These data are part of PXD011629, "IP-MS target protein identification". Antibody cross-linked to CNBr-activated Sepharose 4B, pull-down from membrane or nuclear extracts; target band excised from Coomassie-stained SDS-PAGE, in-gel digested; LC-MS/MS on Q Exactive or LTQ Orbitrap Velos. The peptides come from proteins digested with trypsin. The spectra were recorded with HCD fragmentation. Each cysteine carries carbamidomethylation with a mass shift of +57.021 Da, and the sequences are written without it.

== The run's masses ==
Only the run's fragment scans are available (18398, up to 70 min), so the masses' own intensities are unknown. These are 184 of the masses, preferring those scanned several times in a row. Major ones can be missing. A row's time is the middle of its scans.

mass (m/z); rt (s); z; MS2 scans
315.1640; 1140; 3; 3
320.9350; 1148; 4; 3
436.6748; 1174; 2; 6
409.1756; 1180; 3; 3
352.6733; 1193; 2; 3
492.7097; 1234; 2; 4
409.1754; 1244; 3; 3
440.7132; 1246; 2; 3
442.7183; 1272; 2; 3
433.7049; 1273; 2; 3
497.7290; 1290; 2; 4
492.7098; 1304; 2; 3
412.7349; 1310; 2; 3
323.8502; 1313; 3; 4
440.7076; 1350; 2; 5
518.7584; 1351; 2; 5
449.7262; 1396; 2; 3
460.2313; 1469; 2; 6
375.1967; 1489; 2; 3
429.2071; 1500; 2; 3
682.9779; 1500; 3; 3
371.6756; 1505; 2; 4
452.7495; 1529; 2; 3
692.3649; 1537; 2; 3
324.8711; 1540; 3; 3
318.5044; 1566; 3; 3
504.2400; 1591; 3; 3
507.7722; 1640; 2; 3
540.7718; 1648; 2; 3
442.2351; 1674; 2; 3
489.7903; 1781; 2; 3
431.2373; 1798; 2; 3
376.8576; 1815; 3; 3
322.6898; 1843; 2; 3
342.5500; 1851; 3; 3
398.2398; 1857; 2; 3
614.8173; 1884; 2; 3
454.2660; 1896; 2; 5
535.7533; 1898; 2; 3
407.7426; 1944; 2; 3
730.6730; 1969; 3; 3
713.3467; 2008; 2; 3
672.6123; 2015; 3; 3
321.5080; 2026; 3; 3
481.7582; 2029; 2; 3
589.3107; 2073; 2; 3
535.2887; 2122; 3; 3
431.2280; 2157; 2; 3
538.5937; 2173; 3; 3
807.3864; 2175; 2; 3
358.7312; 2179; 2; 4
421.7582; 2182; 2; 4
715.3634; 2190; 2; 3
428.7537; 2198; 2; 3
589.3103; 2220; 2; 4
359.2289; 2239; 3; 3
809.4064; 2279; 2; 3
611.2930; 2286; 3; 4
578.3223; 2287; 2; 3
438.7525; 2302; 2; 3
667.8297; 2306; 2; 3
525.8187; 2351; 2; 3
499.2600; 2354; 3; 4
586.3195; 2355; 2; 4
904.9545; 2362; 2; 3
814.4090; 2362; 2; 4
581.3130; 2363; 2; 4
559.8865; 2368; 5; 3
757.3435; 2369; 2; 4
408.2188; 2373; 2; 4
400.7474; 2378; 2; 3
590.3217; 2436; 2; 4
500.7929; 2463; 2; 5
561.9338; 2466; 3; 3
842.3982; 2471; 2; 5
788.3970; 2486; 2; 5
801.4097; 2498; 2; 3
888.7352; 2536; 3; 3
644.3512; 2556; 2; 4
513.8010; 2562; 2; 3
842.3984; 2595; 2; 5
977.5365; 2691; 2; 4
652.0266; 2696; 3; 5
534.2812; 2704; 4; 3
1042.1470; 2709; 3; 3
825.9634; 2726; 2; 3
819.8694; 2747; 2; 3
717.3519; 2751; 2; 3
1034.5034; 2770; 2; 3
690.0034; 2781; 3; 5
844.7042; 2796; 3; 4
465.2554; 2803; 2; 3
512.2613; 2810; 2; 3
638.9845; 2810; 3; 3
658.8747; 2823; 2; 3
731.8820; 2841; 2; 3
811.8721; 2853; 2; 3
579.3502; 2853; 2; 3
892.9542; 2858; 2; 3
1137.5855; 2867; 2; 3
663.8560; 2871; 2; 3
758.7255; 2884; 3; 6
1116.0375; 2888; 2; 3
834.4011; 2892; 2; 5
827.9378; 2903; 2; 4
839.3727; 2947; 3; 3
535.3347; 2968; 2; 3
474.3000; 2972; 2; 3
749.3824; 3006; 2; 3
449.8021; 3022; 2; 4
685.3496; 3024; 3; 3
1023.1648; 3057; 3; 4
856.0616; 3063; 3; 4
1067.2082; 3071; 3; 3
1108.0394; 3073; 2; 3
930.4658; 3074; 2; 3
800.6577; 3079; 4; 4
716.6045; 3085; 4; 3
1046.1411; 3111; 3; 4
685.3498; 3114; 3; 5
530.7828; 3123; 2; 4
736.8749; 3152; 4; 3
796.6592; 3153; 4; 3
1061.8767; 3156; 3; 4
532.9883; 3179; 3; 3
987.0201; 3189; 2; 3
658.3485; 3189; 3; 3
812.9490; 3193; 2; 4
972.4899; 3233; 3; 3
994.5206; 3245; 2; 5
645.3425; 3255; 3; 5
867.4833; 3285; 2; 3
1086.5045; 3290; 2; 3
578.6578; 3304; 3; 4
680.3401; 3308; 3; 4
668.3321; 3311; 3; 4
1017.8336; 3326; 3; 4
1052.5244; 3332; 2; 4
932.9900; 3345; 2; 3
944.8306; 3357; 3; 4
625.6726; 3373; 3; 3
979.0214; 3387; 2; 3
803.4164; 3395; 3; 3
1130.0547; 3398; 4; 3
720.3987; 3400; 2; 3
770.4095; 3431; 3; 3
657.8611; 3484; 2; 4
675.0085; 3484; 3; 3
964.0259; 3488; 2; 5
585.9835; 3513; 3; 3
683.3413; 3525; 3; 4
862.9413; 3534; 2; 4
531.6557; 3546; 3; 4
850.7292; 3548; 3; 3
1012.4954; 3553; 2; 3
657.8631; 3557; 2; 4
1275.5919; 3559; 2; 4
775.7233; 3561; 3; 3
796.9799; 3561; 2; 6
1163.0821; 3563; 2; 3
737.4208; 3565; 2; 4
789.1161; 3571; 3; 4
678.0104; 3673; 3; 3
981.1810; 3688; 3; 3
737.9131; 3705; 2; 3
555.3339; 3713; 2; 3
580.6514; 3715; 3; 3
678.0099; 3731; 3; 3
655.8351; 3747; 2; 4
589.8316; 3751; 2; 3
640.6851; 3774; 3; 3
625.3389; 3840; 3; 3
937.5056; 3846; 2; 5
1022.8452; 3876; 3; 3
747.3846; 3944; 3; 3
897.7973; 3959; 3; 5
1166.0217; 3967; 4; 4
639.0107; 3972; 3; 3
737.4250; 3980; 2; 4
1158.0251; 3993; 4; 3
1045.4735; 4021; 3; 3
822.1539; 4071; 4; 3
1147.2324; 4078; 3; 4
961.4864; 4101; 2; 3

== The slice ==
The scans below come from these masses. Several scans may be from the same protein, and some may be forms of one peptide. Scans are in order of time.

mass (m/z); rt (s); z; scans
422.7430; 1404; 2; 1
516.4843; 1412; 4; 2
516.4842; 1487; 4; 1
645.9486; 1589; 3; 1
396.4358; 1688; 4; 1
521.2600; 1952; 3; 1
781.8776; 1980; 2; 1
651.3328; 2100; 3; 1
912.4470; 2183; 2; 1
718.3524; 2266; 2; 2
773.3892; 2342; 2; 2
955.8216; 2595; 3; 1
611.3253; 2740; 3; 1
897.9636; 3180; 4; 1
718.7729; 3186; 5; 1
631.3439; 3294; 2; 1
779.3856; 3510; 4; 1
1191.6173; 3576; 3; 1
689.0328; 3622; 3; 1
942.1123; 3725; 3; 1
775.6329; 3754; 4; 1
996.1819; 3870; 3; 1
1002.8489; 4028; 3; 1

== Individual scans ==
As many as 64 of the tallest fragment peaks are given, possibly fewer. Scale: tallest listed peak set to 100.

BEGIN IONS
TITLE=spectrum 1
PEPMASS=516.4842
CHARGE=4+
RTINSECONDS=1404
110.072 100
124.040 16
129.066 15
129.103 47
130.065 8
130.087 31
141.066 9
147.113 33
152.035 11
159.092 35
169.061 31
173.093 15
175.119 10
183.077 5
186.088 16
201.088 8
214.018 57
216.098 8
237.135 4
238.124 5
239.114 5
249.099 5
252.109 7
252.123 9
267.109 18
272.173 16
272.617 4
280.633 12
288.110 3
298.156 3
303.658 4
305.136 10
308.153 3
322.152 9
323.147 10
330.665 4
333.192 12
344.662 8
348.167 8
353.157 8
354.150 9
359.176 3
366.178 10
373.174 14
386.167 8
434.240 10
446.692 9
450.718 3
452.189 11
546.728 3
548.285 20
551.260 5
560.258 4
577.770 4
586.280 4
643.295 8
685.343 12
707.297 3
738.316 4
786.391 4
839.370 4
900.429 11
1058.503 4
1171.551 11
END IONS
Identified fragments: 110.07: imm(H), 129.10: y1-18, 130.09: y1-17, 147.11: y1, 280.63: b5(2+), 322.15: b3, 344.66: b6(2+), 560.26: b5, 1058.50: b10
Likeliest peptide: PSHHTQAVEAADMDAPEEK
Est. probability: 0.90
Protein: Tripartite motif-containing protein 72-like isoform X1 (LOC137490477, A0AC58H4Q7, Danio rerio)

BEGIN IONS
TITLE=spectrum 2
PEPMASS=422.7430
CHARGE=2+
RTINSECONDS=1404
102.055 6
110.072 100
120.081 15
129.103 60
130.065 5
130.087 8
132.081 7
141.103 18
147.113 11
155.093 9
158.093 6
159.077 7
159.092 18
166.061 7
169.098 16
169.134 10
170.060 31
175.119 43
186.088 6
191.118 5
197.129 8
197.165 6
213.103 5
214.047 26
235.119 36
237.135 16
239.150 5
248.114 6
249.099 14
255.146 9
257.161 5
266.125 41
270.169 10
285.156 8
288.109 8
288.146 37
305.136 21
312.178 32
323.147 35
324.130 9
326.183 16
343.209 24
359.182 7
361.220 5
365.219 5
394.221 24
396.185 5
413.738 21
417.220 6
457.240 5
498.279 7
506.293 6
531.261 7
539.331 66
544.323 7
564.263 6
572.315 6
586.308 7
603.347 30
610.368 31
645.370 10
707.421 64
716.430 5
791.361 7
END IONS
Identified fragments: 110.07: imm(H), 141.10: int PA-28, 158.09: y1-17, 169.10: int PA, 169.13: int PV-28, 175.12: y1, 197.13: int PV, 235.12: b2, 270.17: y5(2+), 288.15: b3-18, 326.18: y3-17, 343.21: y3, 365.22: int PAPV, 413.74: p-18(2+), 539.33: y5, 610.37: y6, 707.42: y7
Likeliest peptide: HPAPVPAR
Est. probability: 0.99
Protein: Glucoside xylosyltransferase 2 (GXYLT2, A0PJZ3, Homo sapiens)

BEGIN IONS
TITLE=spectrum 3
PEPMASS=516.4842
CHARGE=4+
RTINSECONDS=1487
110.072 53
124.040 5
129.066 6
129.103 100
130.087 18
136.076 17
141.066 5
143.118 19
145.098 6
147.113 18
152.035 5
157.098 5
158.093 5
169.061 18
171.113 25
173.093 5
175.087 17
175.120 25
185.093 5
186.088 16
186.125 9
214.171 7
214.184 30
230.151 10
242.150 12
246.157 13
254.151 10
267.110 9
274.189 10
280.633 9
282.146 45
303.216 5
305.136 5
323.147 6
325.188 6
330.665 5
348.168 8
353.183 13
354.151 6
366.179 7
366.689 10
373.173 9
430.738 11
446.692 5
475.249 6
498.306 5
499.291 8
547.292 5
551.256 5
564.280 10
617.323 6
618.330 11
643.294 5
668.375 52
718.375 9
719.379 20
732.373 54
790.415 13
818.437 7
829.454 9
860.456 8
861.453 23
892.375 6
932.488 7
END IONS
Identified fragments: 110.07: imm(H), 129.10: y1-18, 130.09: y1-17, 147.11: y1, 157.10: a2, 185.09: b2, 280.63: b5(2+)
Likeliest peptide: PSHHTQAVEAADMDAPEEK
Est. probability: 0.60
Protein: Tripartite motif-containing protein 72-like isoform X1 (LOC137490477, A0AC58H4Q7, Danio rerio), if the peptide is right

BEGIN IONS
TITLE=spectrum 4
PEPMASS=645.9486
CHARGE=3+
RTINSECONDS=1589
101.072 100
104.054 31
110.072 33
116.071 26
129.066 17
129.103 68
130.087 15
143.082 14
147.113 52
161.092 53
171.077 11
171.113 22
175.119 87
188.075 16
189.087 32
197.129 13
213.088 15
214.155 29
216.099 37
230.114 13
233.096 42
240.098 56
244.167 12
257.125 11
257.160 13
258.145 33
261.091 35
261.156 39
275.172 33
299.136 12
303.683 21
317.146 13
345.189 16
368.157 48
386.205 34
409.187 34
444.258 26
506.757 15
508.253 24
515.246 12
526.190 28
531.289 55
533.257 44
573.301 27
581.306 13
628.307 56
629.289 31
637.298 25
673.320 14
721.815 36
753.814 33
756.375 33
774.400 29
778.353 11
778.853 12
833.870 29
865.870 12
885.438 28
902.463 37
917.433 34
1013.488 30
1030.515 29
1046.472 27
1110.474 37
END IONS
Identified fragments: 101.07: imm(Q), 104.05: imm(M), 110.07: imm(H), 161.09: a2, 171.08: b2-18, 175.12: y1, 189.09: b2, 258.15: int LGS, 299.14: b3-18, 317.15: b3, 345.19: y3-64, 386.21: int SQLG, 409.19: y3, 444.26: y4-64, 508.25: y4, 573.30: y5-64, 637.30: y5, 721.82: y13-64(2+), 753.81: y13(2+), 865.87: y15-17(2+), 917.43: y8-64, 1046.47: y9-64, 1110.47: y9
Likeliest peptide: TSQLGSDHENTEEVSM[+15.9949]R
Est. probability: 0.99
Protein: 12S rRNA N(4)-cytidine methyltransferase METTL15 (METTL15, A6NJ78, Homo sapiens)
Apparently also in the isolation window: MEQQQLEEQK/2 at m/z 645.80, with 147.11: y1, 261.09: b2, 275.17: y2, 533.26: y4, 774.40: y6, 902.46: y7, 1030.52: y8

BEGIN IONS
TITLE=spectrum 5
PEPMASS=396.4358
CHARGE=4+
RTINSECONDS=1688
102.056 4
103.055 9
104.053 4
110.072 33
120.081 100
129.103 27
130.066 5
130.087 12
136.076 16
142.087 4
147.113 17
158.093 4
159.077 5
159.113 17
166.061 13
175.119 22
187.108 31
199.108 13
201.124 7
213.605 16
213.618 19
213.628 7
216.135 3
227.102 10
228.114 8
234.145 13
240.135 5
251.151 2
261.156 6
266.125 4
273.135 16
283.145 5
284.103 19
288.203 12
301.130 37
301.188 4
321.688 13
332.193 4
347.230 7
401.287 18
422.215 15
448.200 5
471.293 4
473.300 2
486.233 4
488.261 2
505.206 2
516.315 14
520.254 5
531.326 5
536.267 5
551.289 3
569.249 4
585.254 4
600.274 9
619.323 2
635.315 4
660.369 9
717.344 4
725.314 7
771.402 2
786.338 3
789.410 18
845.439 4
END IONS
Identified fragments: 102.06: imm(E), 104.05: imm(M), 110.07: imm(H), 120.08: imm(F), 129.10: y1-18, 130.09: y1-17, 136.08: imm(Y), 147.11: y1, 216.14: y2-18, 234.15: y2, 283.15: a2, 347.23: y3, 448.20: b3, 551.29: y5, 585.25: int PDKED
Likeliest peptide: FYHPDKEDGM[+15.9949]LSK
Est. probability: 0.90
Protein: Complement C3 (C3, Q2UVX4, Bos taurus), a common contaminant
Apparently also in the isolation window: AERENADIIR/3 at m/z 396.21, with 175.12: y1, 288.20: y2, 401.29: y3, 486.23: b4, 516.32: y4, 600.27: b5, 786.34: b7

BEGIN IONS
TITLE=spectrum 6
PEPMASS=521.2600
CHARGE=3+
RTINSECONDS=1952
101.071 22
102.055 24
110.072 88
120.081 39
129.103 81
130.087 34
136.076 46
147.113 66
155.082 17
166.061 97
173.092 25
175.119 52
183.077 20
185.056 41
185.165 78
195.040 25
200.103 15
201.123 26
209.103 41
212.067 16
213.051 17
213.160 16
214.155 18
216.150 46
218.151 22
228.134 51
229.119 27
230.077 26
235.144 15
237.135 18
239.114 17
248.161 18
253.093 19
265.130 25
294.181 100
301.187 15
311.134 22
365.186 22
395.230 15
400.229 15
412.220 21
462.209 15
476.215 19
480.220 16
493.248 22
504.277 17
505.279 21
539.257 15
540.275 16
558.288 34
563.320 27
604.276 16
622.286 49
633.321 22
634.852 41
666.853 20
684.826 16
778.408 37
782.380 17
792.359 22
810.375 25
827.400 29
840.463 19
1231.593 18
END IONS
Identified fragments: 101.07: imm(Q), 102.06: imm(E), 129.10: y1-18, 130.09: y1-17, 147.11: y1, 201.12: y2-17, 212.07: b2-18, 213.05: b2-17, 218.15: y2, 230.08: b2, 301.19: y3-64, 365.19: y3, 476.22: y4-17, 493.25: y4, 539.26: b5-17, 558.29: y5-64, 604.28: y5-18, 622.29: y5, 634.85: y12-64(2+), 666.85: y12(2+), 810.38: b8-17, 827.40: b8
Likeliest peptide: DNGIRPSSLEQM[+15.9949]AK
Est. probability: 0.99
Protein: Trifunctional enzyme subunit beta, mitochondrial (HADHB, P55084, Homo sapiens)

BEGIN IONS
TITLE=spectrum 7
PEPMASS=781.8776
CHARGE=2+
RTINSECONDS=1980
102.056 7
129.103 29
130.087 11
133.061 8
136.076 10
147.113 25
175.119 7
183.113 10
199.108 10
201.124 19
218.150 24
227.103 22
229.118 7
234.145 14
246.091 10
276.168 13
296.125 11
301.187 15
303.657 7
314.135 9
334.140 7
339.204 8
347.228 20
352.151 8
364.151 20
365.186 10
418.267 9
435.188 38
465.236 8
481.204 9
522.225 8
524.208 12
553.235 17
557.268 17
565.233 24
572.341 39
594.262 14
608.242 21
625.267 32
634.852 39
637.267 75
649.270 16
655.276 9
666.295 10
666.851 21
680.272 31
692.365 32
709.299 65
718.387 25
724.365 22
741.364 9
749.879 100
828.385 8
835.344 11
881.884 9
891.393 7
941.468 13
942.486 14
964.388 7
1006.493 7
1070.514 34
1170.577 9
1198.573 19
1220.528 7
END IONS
Against scan 6, the neutral mass is about 0.98 Da heavier. The peaks in common include that scan's y1, y2, y3 and y12(2+). Shifted by that mass: scan 6's b8 to 828.39.
Identified fragments: 102.06: imm(E), 129.10: y1-18, 130.09: y1-17, 147.11: y1, 201.12: y2-17, 218.15: y2, 301.19: y3-64, 365.19: y3, 557.27: b5, 634.85: y12-64(2+), 666.85: y12(2+), 692.37: y13-64(2+), 724.37: y13(2+), 749.88: p-64(2+), 828.39: b8, 941.47: b9, 942.49: y9-64, 1006.49: y9, 1070.51: b10, 1170.58: a11, 1198.57: b11
Likeliest peptide: DN[+0.9840]GIRPSSLEQM[+15.9949]AK
Est. probability: 0.99
Protein: Trifunctional enzyme subunit beta, mitochondrial (HADHB, P55084, Homo sapiens)

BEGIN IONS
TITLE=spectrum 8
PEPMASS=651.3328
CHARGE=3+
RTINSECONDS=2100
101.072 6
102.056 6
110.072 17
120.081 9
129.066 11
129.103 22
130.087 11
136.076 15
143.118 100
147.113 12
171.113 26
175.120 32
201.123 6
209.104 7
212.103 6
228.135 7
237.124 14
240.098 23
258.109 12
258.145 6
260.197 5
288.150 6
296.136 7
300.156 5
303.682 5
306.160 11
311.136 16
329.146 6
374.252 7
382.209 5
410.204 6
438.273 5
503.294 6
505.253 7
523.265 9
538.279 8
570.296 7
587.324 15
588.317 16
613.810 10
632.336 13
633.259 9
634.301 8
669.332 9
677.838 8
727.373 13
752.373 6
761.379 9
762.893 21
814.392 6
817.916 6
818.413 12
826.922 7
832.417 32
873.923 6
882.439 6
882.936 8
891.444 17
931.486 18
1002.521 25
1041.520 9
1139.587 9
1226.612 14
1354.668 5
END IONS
Identified fragments: 101.07: imm(Q), 102.06: imm(E), 110.07: imm(H), 129.10: y1-18, 130.09: y1-17, 143.12: a2, 147.11: y1, 171.11: b2, 209.10: int HA, 228.14: int VQ, 240.10: int EQ-18, 258.11: int EQ, 296.14: int SHA, 300.16: b3, 311.14: int EQA-18, 329.15: int EQA, 374.25: y3, 410.20: b4-18, 503.29: y4, 570.30: y10(2+), 613.81: y11(2+), 632.34: y5, 669.33: y12-17(2+), 677.84: y12(2+), 727.37: y13(2+), 761.38: y6, 762.89: y14(2+), 817.92: y15-18(2+), 818.41: y15-17(2+), 826.92: y15(2+), 832.42: y7, 882.44: y16-18(2+), 882.94: y16-17(2+), 891.44: y16(2+), 931.49: y8, 1002.52: y9, 1139.59: y10, 1226.61: y11, 1354.67: y12
Likeliest peptide: GIEQAVQSHAVAEEEARK
Est. probability: 0.99
Protein: MICOS complex subunit MIC60 (IMMT, Q16891, Homo sapiens)

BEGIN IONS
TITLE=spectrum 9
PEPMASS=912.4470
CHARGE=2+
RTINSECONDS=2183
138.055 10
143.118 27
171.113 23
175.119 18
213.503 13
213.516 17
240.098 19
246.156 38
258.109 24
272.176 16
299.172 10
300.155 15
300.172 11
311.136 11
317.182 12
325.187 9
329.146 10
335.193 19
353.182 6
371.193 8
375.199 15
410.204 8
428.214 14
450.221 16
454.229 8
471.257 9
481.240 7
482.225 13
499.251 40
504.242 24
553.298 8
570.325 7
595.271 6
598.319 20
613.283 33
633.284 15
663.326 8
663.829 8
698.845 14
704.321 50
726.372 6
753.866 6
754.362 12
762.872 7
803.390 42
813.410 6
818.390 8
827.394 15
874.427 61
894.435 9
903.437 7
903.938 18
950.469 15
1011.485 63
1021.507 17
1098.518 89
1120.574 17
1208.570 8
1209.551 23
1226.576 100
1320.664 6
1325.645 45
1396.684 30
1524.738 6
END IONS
Against scan 8, this peptide measures about 128.10 Da lighter. Recurring here: that scan's b2 and b3. Shifted by that mass: scan 8's y3 to 246.16 (y2 here), y4 to 375.20 (y3 here), y5 to 504.24 (y4 here), y6 to 633.28 (y5 here), y7 to 704.32 (y6 here).
Identified fragments: 143.12: a2, 171.11: b2, 175.12: y1, 240.10: int EQ-18, 246.16: y2, 258.11: int EQ, 299.17: int QAV, 300.16: b3, 311.14: int EQA-18, 329.15: int EQA, 353.18: int IEQ-18, 371.19: int IEQ, 375.20: y3, 410.20: b4-18, 428.21: b4, 471.26: a5, 481.24: b5-18, 482.23: b5-17, 499.25: b5, 504.24: y4, 570.33: a6, 598.32: b6, 633.28: y5, 663.33: y12(2+), 663.83: y12(2+) M+1, 698.85: y13(2+), 704.32: y6, 726.37: b7, 753.87: y14-18(2+), 754.36: y14-17(2+), 762.87: y14(2+), 803.39: y7, 813.41: b8, 818.39: y15-18(2+), 827.39: y15(2+), 874.43: y8, 903.44: p-18(2+), 903.94: p-17(2+), 950.47: b9, 1011.49: y9, 1021.51: b10, 1098.52: y10, 1120.57: b11, 1208.57: y11-18, 1209.55: y11-17, 1226.58: y11, 1320.66: b13, 1325.65: y12, 1396.68: y13, 1524.74: y14
Likeliest peptide: GIEQAVQSHAVAEEEAR
Est. probability: 0.99
Protein: MICOS complex subunit MIC60 (IMMT, Q16891, Homo sapiens)

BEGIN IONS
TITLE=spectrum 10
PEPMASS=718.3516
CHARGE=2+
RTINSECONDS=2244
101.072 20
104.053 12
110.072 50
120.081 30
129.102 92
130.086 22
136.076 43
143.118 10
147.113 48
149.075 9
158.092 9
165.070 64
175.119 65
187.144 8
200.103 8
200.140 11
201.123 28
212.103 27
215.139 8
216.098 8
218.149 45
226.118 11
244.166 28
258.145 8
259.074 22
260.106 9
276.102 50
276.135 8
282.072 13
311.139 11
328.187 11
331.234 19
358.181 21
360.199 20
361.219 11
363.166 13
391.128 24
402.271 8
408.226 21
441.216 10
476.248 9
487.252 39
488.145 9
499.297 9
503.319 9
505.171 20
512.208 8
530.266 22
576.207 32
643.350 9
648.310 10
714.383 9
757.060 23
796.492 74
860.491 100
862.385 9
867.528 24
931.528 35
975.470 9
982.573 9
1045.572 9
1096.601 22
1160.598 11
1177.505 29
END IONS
Identified fragments: 101.07: imm(Q), 104.05: imm(M), 129.10: y1-18, 130.09: y1-17, 147.11: y1, 200.14: y2-18, 201.12: y2-17, 212.10: b2-64, 218.15: y2, 259.07: b2-17, 276.10: b2, 331.23: y3, 358.18: int PLM[+15.9949], 391.13: b3, 402.27: y4, 488.15: b4-17, 503.32: y5, 505.17: b4, 512.21: b5-64, 530.27: int PLM[+15.9949]TA, 576.21: b5, 643.35: int PLM[+15.9949]TAL, 796.49: y8-64, 860.49: y8, 867.53: y9-64, 931.53: y9, 1045.57: y10, 1096.60: y11-64, 1160.60: y11
Likeliest peptide: M[+15.9949]QDNAPLM[+15.9949]TALAK
Est. probability: 0.99
Protein: Signal recognition particle receptor subunit alpha (SRPRA, P08240, Homo sapiens)

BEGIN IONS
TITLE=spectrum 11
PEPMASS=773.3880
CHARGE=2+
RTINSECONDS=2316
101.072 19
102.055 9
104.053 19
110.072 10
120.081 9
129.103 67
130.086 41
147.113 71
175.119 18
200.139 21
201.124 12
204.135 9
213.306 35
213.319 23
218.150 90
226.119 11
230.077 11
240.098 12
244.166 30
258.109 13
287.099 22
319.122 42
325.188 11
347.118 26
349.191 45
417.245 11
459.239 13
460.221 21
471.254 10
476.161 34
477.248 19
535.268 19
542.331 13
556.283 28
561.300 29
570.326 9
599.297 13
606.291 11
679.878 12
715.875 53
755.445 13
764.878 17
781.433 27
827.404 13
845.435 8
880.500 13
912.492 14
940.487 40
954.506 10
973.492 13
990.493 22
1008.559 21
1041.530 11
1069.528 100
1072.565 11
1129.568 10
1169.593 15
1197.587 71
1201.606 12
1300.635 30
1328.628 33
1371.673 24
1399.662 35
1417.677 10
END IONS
Compared with scan 6, the neutral mass is about 16.00 Da lighter. Recurring here: scan 6's b2, b8, y1 and y2. Shifted by that mass: scan 6's y3 to 349.19, y4 to 477.25, y5 to 606.29.
Identified fragments: 101.07: imm(Q), 102.06: imm(E), 104.05: imm(M), 129.10: y1-18, 130.09: y1-17, 147.11: y1, 200.14: y2-18, 201.12: y2-17, 218.15: y2, 230.08: b2, 240.10: int EQ-18, 258.11: int EQ, 287.10: b3, 349.19: y3, 459.24: y4-18, 460.22: y4-17, 477.25: y4, 535.27: b10(2+), 556.28: b5, 599.30: b11(2+), 606.29: y5, 715.88: y13(2+), 764.88: p-17(2+), 827.40: b8, 912.49: a9, 940.49: b9, 990.49: y9, 1041.53: a10, 1069.53: b10, 1129.57: y10-17, 1169.59: a11, 1197.59: b11, 1300.64: a12, 1328.63: b12, 1371.67: a13, 1399.66: b13
Likeliest peptide: DNGIRPSSLEQMAK
Est. probability: 0.99
Protein: Trifunctional enzyme subunit beta, mitochondrial (HADHB, P55084, Homo sapiens)

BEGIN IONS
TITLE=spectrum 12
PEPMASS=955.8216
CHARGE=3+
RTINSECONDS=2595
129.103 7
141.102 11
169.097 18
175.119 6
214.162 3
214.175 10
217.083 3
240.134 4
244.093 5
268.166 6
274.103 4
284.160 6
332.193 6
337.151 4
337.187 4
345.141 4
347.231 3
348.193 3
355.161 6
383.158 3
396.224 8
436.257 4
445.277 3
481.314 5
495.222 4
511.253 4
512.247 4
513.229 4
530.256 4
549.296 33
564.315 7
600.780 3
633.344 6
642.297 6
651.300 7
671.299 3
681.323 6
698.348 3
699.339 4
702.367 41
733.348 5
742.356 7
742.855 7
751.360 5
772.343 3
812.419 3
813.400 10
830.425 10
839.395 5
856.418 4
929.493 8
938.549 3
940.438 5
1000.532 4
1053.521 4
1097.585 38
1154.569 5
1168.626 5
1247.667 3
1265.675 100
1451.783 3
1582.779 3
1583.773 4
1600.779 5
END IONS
Identified fragments: 129.10: y1-18, 141.10: int PA-28, 169.10: int PA, 217.08: int DT, 240.13: b2-17, 244.09: int AGD, 268.17: int VPA, 274.10: int GDT, 284.16: int SVP, 337.15: int QPE-18, 337.19: int PAPA, 345.14: int TAGD, 347.23: y3, 355.16: int QPE, 396.22: int PAVQ, 436.26: int PAPAV, 512.25: b5-18, 513.23: b5-17, 530.26: b5, 549.30: y10(2+), 564.32: int PAPAVQ, 600.78: b13(2+), 633.34: y12(2+), 642.30: b14-18(2+), 651.30: b14(2+), 681.32: b7-17, 698.35: b7, 699.34: b15-17(2+), 702.37: y6, 742.36: b16-18(2+), 742.86: b16-17(2+), 751.36: b16(2+), 812.42: y7-18, 813.40: y7-17, 830.43: y7, 839.40: b9-17, 856.42: b9, 929.49: y8, 940.44: b10-17, 1000.53: y9, 1097.59: y10, 1168.63: y11, 1247.67: y12-18, 1265.68: y12, 1451.78: y14, 1582.78: b17-18, 1583.77: b17-17, 1600.78: b17
Likeliest peptide: QKGDTPASATAGDTLSVPAPAVQPEESLK
Est. probability: 0.99
Protein: a variant or close relative of MICOS complex subunit MIC60 (IMMT, Q16891, Homo sapiens)

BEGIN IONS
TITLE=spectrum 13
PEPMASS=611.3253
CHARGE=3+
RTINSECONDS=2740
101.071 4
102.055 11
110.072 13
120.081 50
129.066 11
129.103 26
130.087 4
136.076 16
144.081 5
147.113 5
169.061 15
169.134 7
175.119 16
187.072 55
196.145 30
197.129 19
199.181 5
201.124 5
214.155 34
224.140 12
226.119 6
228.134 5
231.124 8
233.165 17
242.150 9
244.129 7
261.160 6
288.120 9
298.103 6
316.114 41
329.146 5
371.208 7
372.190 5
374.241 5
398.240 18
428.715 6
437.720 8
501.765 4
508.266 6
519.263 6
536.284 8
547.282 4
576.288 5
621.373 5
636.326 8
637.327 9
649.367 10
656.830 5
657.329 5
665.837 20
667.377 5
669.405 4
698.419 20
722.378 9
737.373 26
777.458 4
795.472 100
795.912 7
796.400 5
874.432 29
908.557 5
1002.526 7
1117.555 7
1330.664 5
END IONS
Identified fragments: 101.07: a1, 110.07: imm(H), 120.08: imm(F), 175.12: y1, 214.16: a2, 224.14: b2-18, 228.13: int LGG, 242.15: b2, 329.15: int GGVD, 371.21: b3-18, 372.19: b3-17, 374.24: int IFL, 428.72: y6-18(2+), 437.72: y6(2+), 501.77: y7(2+), 508.27: y3, 636.33: y4, 637.33: y10(2+), 656.83: y11-18(2+), 657.33: y11-17(2+), 665.84: y11(2+), 722.38: y12(2+), 737.37: y5, 795.91: y13(2+), 874.43: y6, 1002.53: y7, 1117.56: y8, 1330.66: y11
Likeliest peptide: QIFLGGVDKHTQFWR
Est. probability: 0.99
Protein: ADP/ATP translocase 3 (SLC25A6, P12236, Homo sapiens)

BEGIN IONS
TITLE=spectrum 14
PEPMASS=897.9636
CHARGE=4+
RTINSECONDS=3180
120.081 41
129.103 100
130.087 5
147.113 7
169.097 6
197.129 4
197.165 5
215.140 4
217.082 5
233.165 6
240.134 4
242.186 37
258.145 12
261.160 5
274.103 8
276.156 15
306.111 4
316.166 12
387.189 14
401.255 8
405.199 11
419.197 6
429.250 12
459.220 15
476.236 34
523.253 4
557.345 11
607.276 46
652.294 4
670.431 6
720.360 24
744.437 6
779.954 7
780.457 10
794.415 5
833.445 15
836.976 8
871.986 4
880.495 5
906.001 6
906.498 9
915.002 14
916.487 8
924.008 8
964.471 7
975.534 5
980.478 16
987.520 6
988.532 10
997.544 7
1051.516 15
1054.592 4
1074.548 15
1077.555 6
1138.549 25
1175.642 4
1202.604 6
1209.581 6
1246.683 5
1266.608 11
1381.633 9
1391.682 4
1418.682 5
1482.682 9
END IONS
Identified fragments: 120.08: imm(F), 129.10: y1-18, 130.09: y1-17, 147.11: y1, 169.10: int PA, 197.13: b4-17(2+), 215.14: int LT, 217.08: int TD, 233.17: int FI-28, 242.19: b2, 258.15: y2-18, 261.16: int FI, 274.10: int TDG, 276.16: y2, 306.11: int SAM[+15.9949], 316.17: int PAF, 387.19: y3-18, 405.20: y3, 419.20: int SAM[+15.9949]L, 429.25: int PAFI, 476.24: y4, 557.35: b5, 607.28: y5, 670.43: b6, 720.36: y6, 744.44: b14(2+), 779.95: b15(2+), 780.46: b15(2+) M+1, 833.45: y7, 836.98: b16(2+), 871.99: b17-17(2+), 880.50: b17(2+), 915.00: b18-18(2+), 916.49: y8-64, 924.01: b18(2+), 980.48: y8, 987.52: y9-64, 988.53: b19-18(2+), 997.54: b19(2+), 1051.52: y9, 1074.55: y10-64, 1138.55: y10, 1202.60: y12-64, 1209.58: y11, 1266.61: y12, 1381.63: y13, 1418.68: y14-64, 1482.68: y14
Likeliest peptide: LKPAFIKPYGTVTAANSSFLTDGASAM[+15.9949]LIMAEEK
Est. probability: 0.99
Protein: Trifunctional enzyme subunit beta, mitochondrial (HADHB, P55084, Homo sapiens)

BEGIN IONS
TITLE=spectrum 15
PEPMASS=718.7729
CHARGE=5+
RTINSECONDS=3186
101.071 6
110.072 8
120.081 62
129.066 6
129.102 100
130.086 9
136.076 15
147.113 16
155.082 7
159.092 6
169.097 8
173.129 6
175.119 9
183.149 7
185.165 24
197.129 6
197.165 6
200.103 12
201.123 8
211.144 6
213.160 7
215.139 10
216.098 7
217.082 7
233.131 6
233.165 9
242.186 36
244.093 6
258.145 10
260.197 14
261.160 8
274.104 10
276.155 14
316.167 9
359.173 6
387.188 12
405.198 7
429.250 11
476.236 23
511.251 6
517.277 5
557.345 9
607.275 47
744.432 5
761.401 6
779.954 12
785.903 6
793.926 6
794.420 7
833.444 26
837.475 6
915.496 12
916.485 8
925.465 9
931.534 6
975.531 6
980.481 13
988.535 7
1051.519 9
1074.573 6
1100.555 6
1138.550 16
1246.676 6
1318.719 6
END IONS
Identified fragments: 101.07: int GA-28, 120.08: imm(F), 129.07: int GA, 129.10: y1-18, 130.09: y1-17, 136.08: imm(Y), 147.11: y1, 169.10: int PA, 173.13: int TV-28, 197.13: b4-17(2+), 201.12: int TV, 215.14: int LT, 216.10: int GAS, 217.08: int TD, 233.17: int FI-28, 242.19: b2, 244.09: int DGA, 258.15: y2-18, 261.16: int FI, 274.10: int TDG, 276.16: y2, 316.17: int PAF, 387.19: y3-18, 405.20: y3, 429.25: int PAFI, 476.24: y4, 557.35: b5, 607.28: y5, 744.43: b14(2+), 779.95: b15(2+), 833.44: y7, 915.50: b18-17(2+), 916.49: y8-64, 980.48: y8, 988.54: b19-18(2+), 1051.52: y9, 1138.55: y10
Likeliest peptide: LKPAFIKPYGTVTAANSSFLTDGASAM[+15.9949]LIMAEEK picked at isotope +1
Est. probability: 0.85
Protein: Trifunctional enzyme subunit beta, mitochondrial (HADHB, P55084, Homo sapiens)

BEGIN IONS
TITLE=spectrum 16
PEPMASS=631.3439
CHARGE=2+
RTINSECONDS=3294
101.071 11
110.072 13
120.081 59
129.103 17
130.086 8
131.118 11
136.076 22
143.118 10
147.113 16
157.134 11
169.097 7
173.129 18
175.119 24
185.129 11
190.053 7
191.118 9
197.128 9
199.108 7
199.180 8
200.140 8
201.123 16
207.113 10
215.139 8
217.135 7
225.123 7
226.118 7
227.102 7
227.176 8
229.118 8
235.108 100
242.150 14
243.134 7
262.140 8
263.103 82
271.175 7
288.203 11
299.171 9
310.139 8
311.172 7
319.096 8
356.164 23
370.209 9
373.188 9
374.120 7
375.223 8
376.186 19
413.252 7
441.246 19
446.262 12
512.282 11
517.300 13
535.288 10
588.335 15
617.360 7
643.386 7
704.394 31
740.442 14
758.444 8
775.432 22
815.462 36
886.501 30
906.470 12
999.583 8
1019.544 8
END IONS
Identified fragments: 120.08: imm(F), 129.10: y1-18, 130.09: y1-17, 147.11: y1, 157.13: int LA-28, 185.13: int LA, 201.12: int IS[+27.9949]-28, 229.12: int IS[+27.9949], 235.11: a2, 242.15: int LAG, 262.14: y2, 263.10: b2, 299.17: int LAGG, 375.22: y3, 376.19: b3, 446.26: y4, 517.30: y5, 588.34: y6, 758.44: y8, 815.46: y9, 886.50: y10, 999.58: y11
Likeliest peptide: DFLAGGIAAAIS[+27.9949]K
Est. probability: 0.90
Protein: ADP/ATP translocase 3 (SLC25A6, P12236, Homo sapiens)

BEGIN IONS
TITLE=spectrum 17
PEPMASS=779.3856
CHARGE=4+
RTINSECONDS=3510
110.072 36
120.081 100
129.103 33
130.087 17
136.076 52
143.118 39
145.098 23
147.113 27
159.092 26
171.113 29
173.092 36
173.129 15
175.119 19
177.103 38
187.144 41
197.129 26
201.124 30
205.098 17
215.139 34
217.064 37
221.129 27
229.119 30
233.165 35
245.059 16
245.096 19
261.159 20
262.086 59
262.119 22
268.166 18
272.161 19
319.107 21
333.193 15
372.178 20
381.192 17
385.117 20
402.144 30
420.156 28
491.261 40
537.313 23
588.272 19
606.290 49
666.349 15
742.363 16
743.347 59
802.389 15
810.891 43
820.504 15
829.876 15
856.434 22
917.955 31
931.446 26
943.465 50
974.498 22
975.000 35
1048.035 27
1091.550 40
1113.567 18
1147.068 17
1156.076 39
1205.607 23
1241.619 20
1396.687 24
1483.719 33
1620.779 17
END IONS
Identified fragments: 110.07: imm(H), 120.08: imm(F), 129.10: y1-18, 130.09: y1-17, 143.12: int AV-28, 145.10: int TA-28, 147.11: y1, 159.09: imm(W), 171.11: int AV, 173.09: int TA, 173.13: int LS-28, 187.14: int TL-28, 197.13: int TL-18, 201.12: int LS, 215.14: int TL, 229.12: int VE, 233.17: int FL-28, 245.06: b2-17, 261.16: int FL, 262.09: b2, 272.16: int GTL, 319.11: b3, 333.19: y2, 372.18: y6(2+), 402.14: b4-18, 420.16: b4, 491.26: y4, 606.29: y5, 742.36: y14(2+), 743.35: y6, 810.89: y15(2+), 856.43: y7, 917.96: y17(2+), 943.47: y8, 974.50: y18(2+), 975.00: y18(2+) M+1, 1048.04: y19(2+), 1091.55: y20(2+), 1113.57: y10, 1147.07: y21-18(2+), 1156.08: y21(2+), 1205.61: y22(2+), 1396.69: y13, 1483.72: y14, 1620.78: y15
Likeliest peptide: M[+15.9949]NGTLTAVESFLTIHSGPEGLSIHDGTWK
Est. probability: 0.99
Protein: Saccharopine dehydrogenase-like oxidoreductase (SCCPDH, Q8NBX0, Homo sapiens)

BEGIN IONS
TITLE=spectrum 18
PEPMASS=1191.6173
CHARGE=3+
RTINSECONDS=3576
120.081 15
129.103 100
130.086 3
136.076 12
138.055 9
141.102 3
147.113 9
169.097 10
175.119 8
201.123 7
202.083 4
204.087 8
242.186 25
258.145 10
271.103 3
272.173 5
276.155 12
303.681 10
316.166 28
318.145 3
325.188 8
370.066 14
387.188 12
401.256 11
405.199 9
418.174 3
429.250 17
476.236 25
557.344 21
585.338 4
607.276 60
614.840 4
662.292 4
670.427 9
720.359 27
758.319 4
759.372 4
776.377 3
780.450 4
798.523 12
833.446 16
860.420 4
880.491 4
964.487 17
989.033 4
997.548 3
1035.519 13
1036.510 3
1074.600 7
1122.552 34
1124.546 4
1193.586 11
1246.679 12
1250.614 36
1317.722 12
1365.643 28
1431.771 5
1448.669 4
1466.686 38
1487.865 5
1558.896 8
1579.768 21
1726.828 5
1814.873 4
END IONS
Against scan 14, the neutral mass is about 16.00 Da lighter. The peaks in common include that scan's b19(2+), y1, y2, y3, y4, y5, y6 and y7. Moved by the same mass: that scan's y8 to 964.49, y9 to 1035.52, y10 to 1122.55, y11 to 1193.59, y12 to 1250.61.
Identified fragments: 120.08: imm(F), 129.10: y1-18, 130.09: y1-17, 136.08: imm(Y), 141.10: int PA-28, 147.11: y1, 169.10: int PA, 201.12: int TV, 202.08: int NS, 242.19: b2, 258.15: y2-18, 276.16: y2, 316.17: int PAF, 318.15: int PYG, 387.19: y3-18, 405.20: y3, 429.25: int PAFI, 476.24: y4, 557.34: b5, 607.28: y5, 670.43: b6, 720.36: y6, 798.52: b7, 833.45: y7, 880.49: b17(2+), 964.49: y8, 989.03: b19-17(2+), 997.55: b19(2+), 1035.52: y9, 1122.55: y10, 1193.59: y11, 1250.61: y12, 1365.64: y13, 1448.67: y14-18, 1466.69: y14, 1487.87: b14, 1558.90: b15, 1579.77: y15, 1726.83: y16
Likeliest peptide: LKPAFIKPYGTVTAANSSFLTDGASAMLIMAEEK
Est. probability: 0.99
Protein: Trifunctional enzyme subunit beta, mitochondrial (HADHB, P55084, Homo sapiens)

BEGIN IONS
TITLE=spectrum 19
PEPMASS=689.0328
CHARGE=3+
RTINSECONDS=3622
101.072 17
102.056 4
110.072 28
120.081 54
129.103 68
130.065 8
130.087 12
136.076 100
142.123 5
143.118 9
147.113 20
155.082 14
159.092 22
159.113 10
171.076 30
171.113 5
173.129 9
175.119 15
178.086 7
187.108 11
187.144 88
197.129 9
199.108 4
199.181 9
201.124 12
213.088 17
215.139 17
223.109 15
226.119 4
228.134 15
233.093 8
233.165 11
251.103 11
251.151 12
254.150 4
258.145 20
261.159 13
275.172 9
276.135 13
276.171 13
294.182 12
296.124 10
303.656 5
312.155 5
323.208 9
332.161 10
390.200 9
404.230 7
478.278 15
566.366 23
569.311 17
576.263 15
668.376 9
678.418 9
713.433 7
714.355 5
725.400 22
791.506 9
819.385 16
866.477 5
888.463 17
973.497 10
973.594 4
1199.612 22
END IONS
Identified fragments: 101.07: imm(Q), 120.08: imm(F), 129.10: y1-18, 130.09: y1-17, 136.08: imm(Y), 147.11: y1, 223.11: a2, 233.09: b2-18, 251.10: b2, 276.17: y2-18, 294.18: y2, 312.16: int PDV, 332.16: b3-18, 404.23: y3-18, 569.31: y4, 668.38: y5, 725.40: y6, 866.48: b7, 888.46: y7, 1199.61: y10
Likeliest peptide: YSVQFKLPDVYGVFQFK
Est. probability: 0.99
Protein: Dolichyl-diphosphooligosaccharide--protein glycosyltransferase 48 kDa subunit (DDOST, P39656, Homo sapiens)

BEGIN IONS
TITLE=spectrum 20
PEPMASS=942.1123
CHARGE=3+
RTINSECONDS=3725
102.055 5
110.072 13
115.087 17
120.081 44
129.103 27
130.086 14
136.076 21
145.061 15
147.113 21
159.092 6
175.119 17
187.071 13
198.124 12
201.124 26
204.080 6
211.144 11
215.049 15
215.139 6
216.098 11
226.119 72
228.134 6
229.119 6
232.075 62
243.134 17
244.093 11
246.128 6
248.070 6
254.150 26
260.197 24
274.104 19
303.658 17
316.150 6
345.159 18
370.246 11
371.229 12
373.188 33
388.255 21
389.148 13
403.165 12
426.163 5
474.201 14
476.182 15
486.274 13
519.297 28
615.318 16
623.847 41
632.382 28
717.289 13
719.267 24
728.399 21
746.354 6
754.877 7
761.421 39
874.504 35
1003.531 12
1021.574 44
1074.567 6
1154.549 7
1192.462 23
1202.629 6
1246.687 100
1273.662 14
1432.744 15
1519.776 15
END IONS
Identified fragments: 102.06: imm(E), 120.08: imm(F), 129.10: y1-18, 130.09: y1-17, 145.06: int SG, 147.11: y1, 187.07: int GE, 198.12: int PQ-28, 201.12: int IS, 204.08: a2, 215.14: int IE-28, 216.10: int GAS, 226.12: int PQ, 229.12: int ID, 232.08: b2, 243.13: int IE, 244.09: int N[+0.9840]GA, 248.07: int SC, 260.20: y2, 274.10: int SGE, 316.15: int DIS, 345.16: b3, 370.25: y3-18, 371.23: y3-17, 373.19: int PQF, 388.26: y3, 389.15: int CID, 403.17: int CIE, 474.20: b4, 476.18: int SCID, 486.27: int PQFL, 519.30: y4, 615.32: int PQFLE, 623.85: y10(2+), 632.38: y5, 717.29: b7, 728.40: int PQFLEL, 761.42: y6, 874.50: y7, 1021.57: y8, 1192.46: b11, 1246.69: y10, 1432.74: y12, 1519.78: y13
Likeliest peptide: ACIEN[+0.9840]GASCIDISGEPQFLELMQLK
Est. probability: 0.95
Protein: Saccharopine dehydrogenase-like oxidoreductase (SCCPDH, Q8NBX0, Homo sapiens)

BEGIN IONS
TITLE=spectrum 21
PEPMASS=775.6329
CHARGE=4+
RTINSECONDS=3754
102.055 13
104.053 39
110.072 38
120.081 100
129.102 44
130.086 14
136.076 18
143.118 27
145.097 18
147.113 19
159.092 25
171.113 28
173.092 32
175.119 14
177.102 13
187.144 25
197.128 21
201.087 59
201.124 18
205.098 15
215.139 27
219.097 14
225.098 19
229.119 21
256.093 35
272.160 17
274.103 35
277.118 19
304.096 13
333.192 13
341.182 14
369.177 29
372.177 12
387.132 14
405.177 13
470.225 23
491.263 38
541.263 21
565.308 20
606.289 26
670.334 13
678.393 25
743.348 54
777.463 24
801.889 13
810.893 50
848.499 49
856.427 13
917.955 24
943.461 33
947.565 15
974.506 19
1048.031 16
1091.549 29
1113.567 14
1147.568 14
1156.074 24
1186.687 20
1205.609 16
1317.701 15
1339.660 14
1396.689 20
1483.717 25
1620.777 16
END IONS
Relative to scan 17, this peptide measures about 15.01 Da lighter. Shared peaks include scan 17's y15, y15(2+), y17(2+), y18(2+), y19(2+), y20(2+), y21(2+) and y22(2+). Moved by the same mass: scan 17's b3 to 304.10.
Identified fragments: 102.06: imm(E), 104.05: imm(M), 110.07: imm(H), 120.08: imm(F), 129.10: y1-18, 130.09: y1-17, 143.12: int AV-28, 145.10: int TA-28, 147.11: y1, 159.09: imm(W), 171.11: int AV, 173.09: int TA, 187.14: int TL-28, 197.13: int TL-18, 201.12: int LS, 215.14: int TL, 225.10: int HS, 229.12: int VE, 256.09: int N[+0.9840]GT-18, 272.16: int GTL, 274.10: int N[+0.9840]GT, 304.10: b3, 333.19: y2, 372.18: y6(2+), 387.13: b4-18, 491.26: y4, 606.29: y5, 670.33: y12(2+), 743.35: y6, 801.89: y15-18(2+), 810.89: y15(2+), 856.43: y7, 917.96: y17(2+), 943.46: y8, 974.51: y18(2+), 1048.03: y19(2+), 1091.55: y20(2+), 1113.57: y10, 1147.57: y21-17(2+), 1156.07: y21(2+), 1205.61: y22(2+), 1339.66: y12, 1396.69: y13, 1483.72: y14, 1620.78: y15
Likeliest peptide: MN[+0.9840]GTLTAVESFLTIHSGPEGLSIHDGTWK
Est. probability: 0.95
Protein: Saccharopine dehydrogenase-like oxidoreductase (SCCPDH, Q8NBX0, Homo sapiens)

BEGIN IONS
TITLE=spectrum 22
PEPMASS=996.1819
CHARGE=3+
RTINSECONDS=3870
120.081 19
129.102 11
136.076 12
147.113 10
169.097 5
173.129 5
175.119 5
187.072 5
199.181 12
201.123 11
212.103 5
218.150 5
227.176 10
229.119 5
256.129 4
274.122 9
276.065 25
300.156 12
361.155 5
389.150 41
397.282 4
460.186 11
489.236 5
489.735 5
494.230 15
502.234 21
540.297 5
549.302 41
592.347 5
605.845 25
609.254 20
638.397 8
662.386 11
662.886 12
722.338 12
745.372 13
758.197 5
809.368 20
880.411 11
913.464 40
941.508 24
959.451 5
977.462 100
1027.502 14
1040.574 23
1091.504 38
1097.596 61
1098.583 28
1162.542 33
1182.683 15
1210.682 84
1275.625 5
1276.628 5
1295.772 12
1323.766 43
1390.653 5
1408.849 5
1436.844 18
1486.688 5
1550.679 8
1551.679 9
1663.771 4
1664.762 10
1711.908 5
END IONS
Identified fragments: 129.10: y1-18, 147.11: y1, 169.10: int PA, 199.18: int II-28, 201.12: y2-17, 212.10: int NP, 218.15: y2, 227.18: int II, 229.12: int EV, 256.13: int PAS, 274.12: int IC, 276.07: int CD, 300.16: int DIA, 389.15: int ICD, 397.28: int GIII, 460.19: int CDIA, 489.24: y9(2+), 489.74: y9(2+) M+1, 494.23: y4, 502.23: int IICD, 540.30: b11-18(2+), 549.30: b11(2+), 605.85: b12(2+), 609.25: y5, 638.40: b6, 662.39: b13(2+), 662.89: b13(2+) M+1, 722.34: y6, 745.37: y7-64, 809.37: y7, 880.41: y8, 913.46: y9-64, 941.51: b9, 959.45: y9-18, 977.46: y9, 1027.50: y10-64, 1040.57: b10, 1091.50: y10, 1097.60: b11, 1162.54: y11, 1182.68: a12, 1210.68: b12, 1275.63: y12, 1276.63: y12 M+1, 1295.77: a13, 1323.77: b13, 1390.65: y13, 1408.85: a14, 1436.84: b14, 1486.69: y14-64, 1550.68: y14, 1551.68: y14 M+1, 1663.77: y15, 1711.91: b16
Likeliest peptide: LGRPTLSSEVGIIICDIANPASLDEM[+15.9949]AK
Est. probability: 0.99
Protein: Saccharopine dehydrogenase-like oxidoreductase (SCCPDH, Q8NBX0, Homo sapiens)

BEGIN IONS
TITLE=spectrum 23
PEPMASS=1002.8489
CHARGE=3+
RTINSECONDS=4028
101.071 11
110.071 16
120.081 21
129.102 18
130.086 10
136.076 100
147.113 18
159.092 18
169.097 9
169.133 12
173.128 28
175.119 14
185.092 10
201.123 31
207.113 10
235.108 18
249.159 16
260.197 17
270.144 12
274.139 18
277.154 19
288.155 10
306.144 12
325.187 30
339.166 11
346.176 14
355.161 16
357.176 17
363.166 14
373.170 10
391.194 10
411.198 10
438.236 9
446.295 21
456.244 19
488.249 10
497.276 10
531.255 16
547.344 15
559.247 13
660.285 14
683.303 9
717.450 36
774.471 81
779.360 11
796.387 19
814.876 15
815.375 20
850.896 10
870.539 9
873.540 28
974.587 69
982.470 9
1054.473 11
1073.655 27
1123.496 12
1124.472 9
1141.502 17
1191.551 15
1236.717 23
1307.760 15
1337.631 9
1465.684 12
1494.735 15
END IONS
Identified fragments: 101.07: imm(Q), 129.10: y1-18, 130.09: y1-17, 136.08: imm(Y), 147.11: y1, 173.13: int VT-28, 185.09: int SP, 201.12: int VT, 207.11: int YA-28, 235.11: int YA, 249.16: a2, 260.20: y2, 270.14: int TSV-18, 277.15: b2, 288.16: int TSV, 306.14: int YAA, 325.19: int PVQ, 339.17: int ENL-18, 357.18: int ENL, 363.17: int QYA, 391.19: int VQY, 446.30: y4, 488.25: int PVQY, 547.34: y5, 683.30: b5, 717.45: y7, 774.47: y8, 779.36: b6-17, 796.39: b6, 873.54: y9, 974.59: y10, 1054.47: b8, 1073.66: y11, 1123.50: b9-18, 1124.47: b9-17, 1141.50: b9, 1236.72: y12, 1307.76: y13, 1337.63: b11, 1465.68: b12
Likeliest peptide: YLYENLEESPVQYAAYVTVGGITSVIK
Est. probability: 0.99
Protein: Saccharopine dehydrogenase-like oxidoreductase (SCCPDH, Q8NBX0, Homo sapiens)

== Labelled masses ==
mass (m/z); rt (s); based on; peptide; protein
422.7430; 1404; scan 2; HPAPVPAR; GXYLT2
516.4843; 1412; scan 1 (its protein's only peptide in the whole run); PSHHTQAVEAADMDAPEEK; Tripartite motif-containing protein 72-like isoform X1 (A0AC58H4Q7) (rests on one peptide)
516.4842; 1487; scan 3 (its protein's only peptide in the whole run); PSHHTQAVEAADMDAPEEK (uncertain); Tripartite motif-containing protein 72-like isoform X1 (A0AC58H4Q7), if the peptide is right (rests on one peptide)
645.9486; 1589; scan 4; TSQLGSDHENTEEVSM[+15.9949]R; METTL15
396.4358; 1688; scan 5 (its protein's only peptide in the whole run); FYHPDKEDGM[+15.9949]LSK; C3 of Bos taurus, a contaminant (rests on one peptide)
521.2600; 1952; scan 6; DNGIRPSSLEQM[+15.9949]AK; HADHB
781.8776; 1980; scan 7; DN[+0.9840]GIRPSSLEQM[+15.9949]AK; HADHB
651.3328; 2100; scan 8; GIEQAVQSHAVAEEEARK; IMMT
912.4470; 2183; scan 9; GIEQAVQSHAVAEEEAR; IMMT
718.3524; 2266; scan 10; M[+15.9949]QDNAPLM[+15.9949]TALAK; SRPRA
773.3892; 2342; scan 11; DNGIRPSSLEQMAK; HADHB
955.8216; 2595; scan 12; QKGDTPASATAGDTLSVPAPAVQPEESLK; a variant or close relative of IMMT
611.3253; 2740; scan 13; QIFLGGVDKHTQFWR; SLC25A6
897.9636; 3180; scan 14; LKPAFIKPYGTVTAANSSFLTDGASAM[+15.9949]LIMAEEK; HADHB
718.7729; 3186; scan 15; LKPAFIKPYGTVTAANSSFLTDGASAM[+15.9949]LIMAEEK picked at isotope +1; HADHB
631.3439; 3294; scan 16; DFLAGGIAAAIS[+27.9949]K; SLC25A6
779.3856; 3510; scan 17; M[+15.9949]NGTLTAVESFLTIHSGPEGLSIHDGTWK; SCCPDH
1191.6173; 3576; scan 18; LKPAFIKPYGTVTAANSSFLTDGASAMLIMAEEK; HADHB
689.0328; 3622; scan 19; YSVQFKLPDVYGVFQFK; DDOST
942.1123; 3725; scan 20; ACIEN[+0.9840]GASCIDISGEPQFLELMQLK; SCCPDH
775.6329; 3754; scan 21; MN[+0.9840]GTLTAVESFLTIHSGPEGLSIHDGTWK; SCCPDH
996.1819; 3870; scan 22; LGRPTLSSEVGIIICDIANPASLDEM[+15.9949]AK; SCCPDH
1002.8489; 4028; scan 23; YLYENLEESPVQYAAYVTVGGITSVIK; SCCPDH

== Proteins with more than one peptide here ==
- Scans 6, 7, 11, 14, 15 and 18: 2 peptides of Trifunctional enzyme subunit beta, mitochondrial (HADHB, P55084, Homo sapiens). These scans cover residues 278-325 of its 474 residues.
- Scans 8, 9 and 12: 3 peptides of MICOS complex subunit MIC60 (IMMT, Q16891, Homo sapiens) or of its close relatives.
- Scans 13 and 16: 2 peptides of ADP/ATP translocase 3 (SLC25A6, P12236, Homo sapiens). These scans cover residues 11-23 and 97-111 of its 298 residues.
- Scans 17, 20, 21, 22 and 23: 4 peptides of Saccharopine dehydrogenase-like oxidoreductase (SCCPDH, Q8NBX0, Homo sapiens). These scans cover residues 63-90, 112-136, 170-198 and 262-288 of its 429 residues.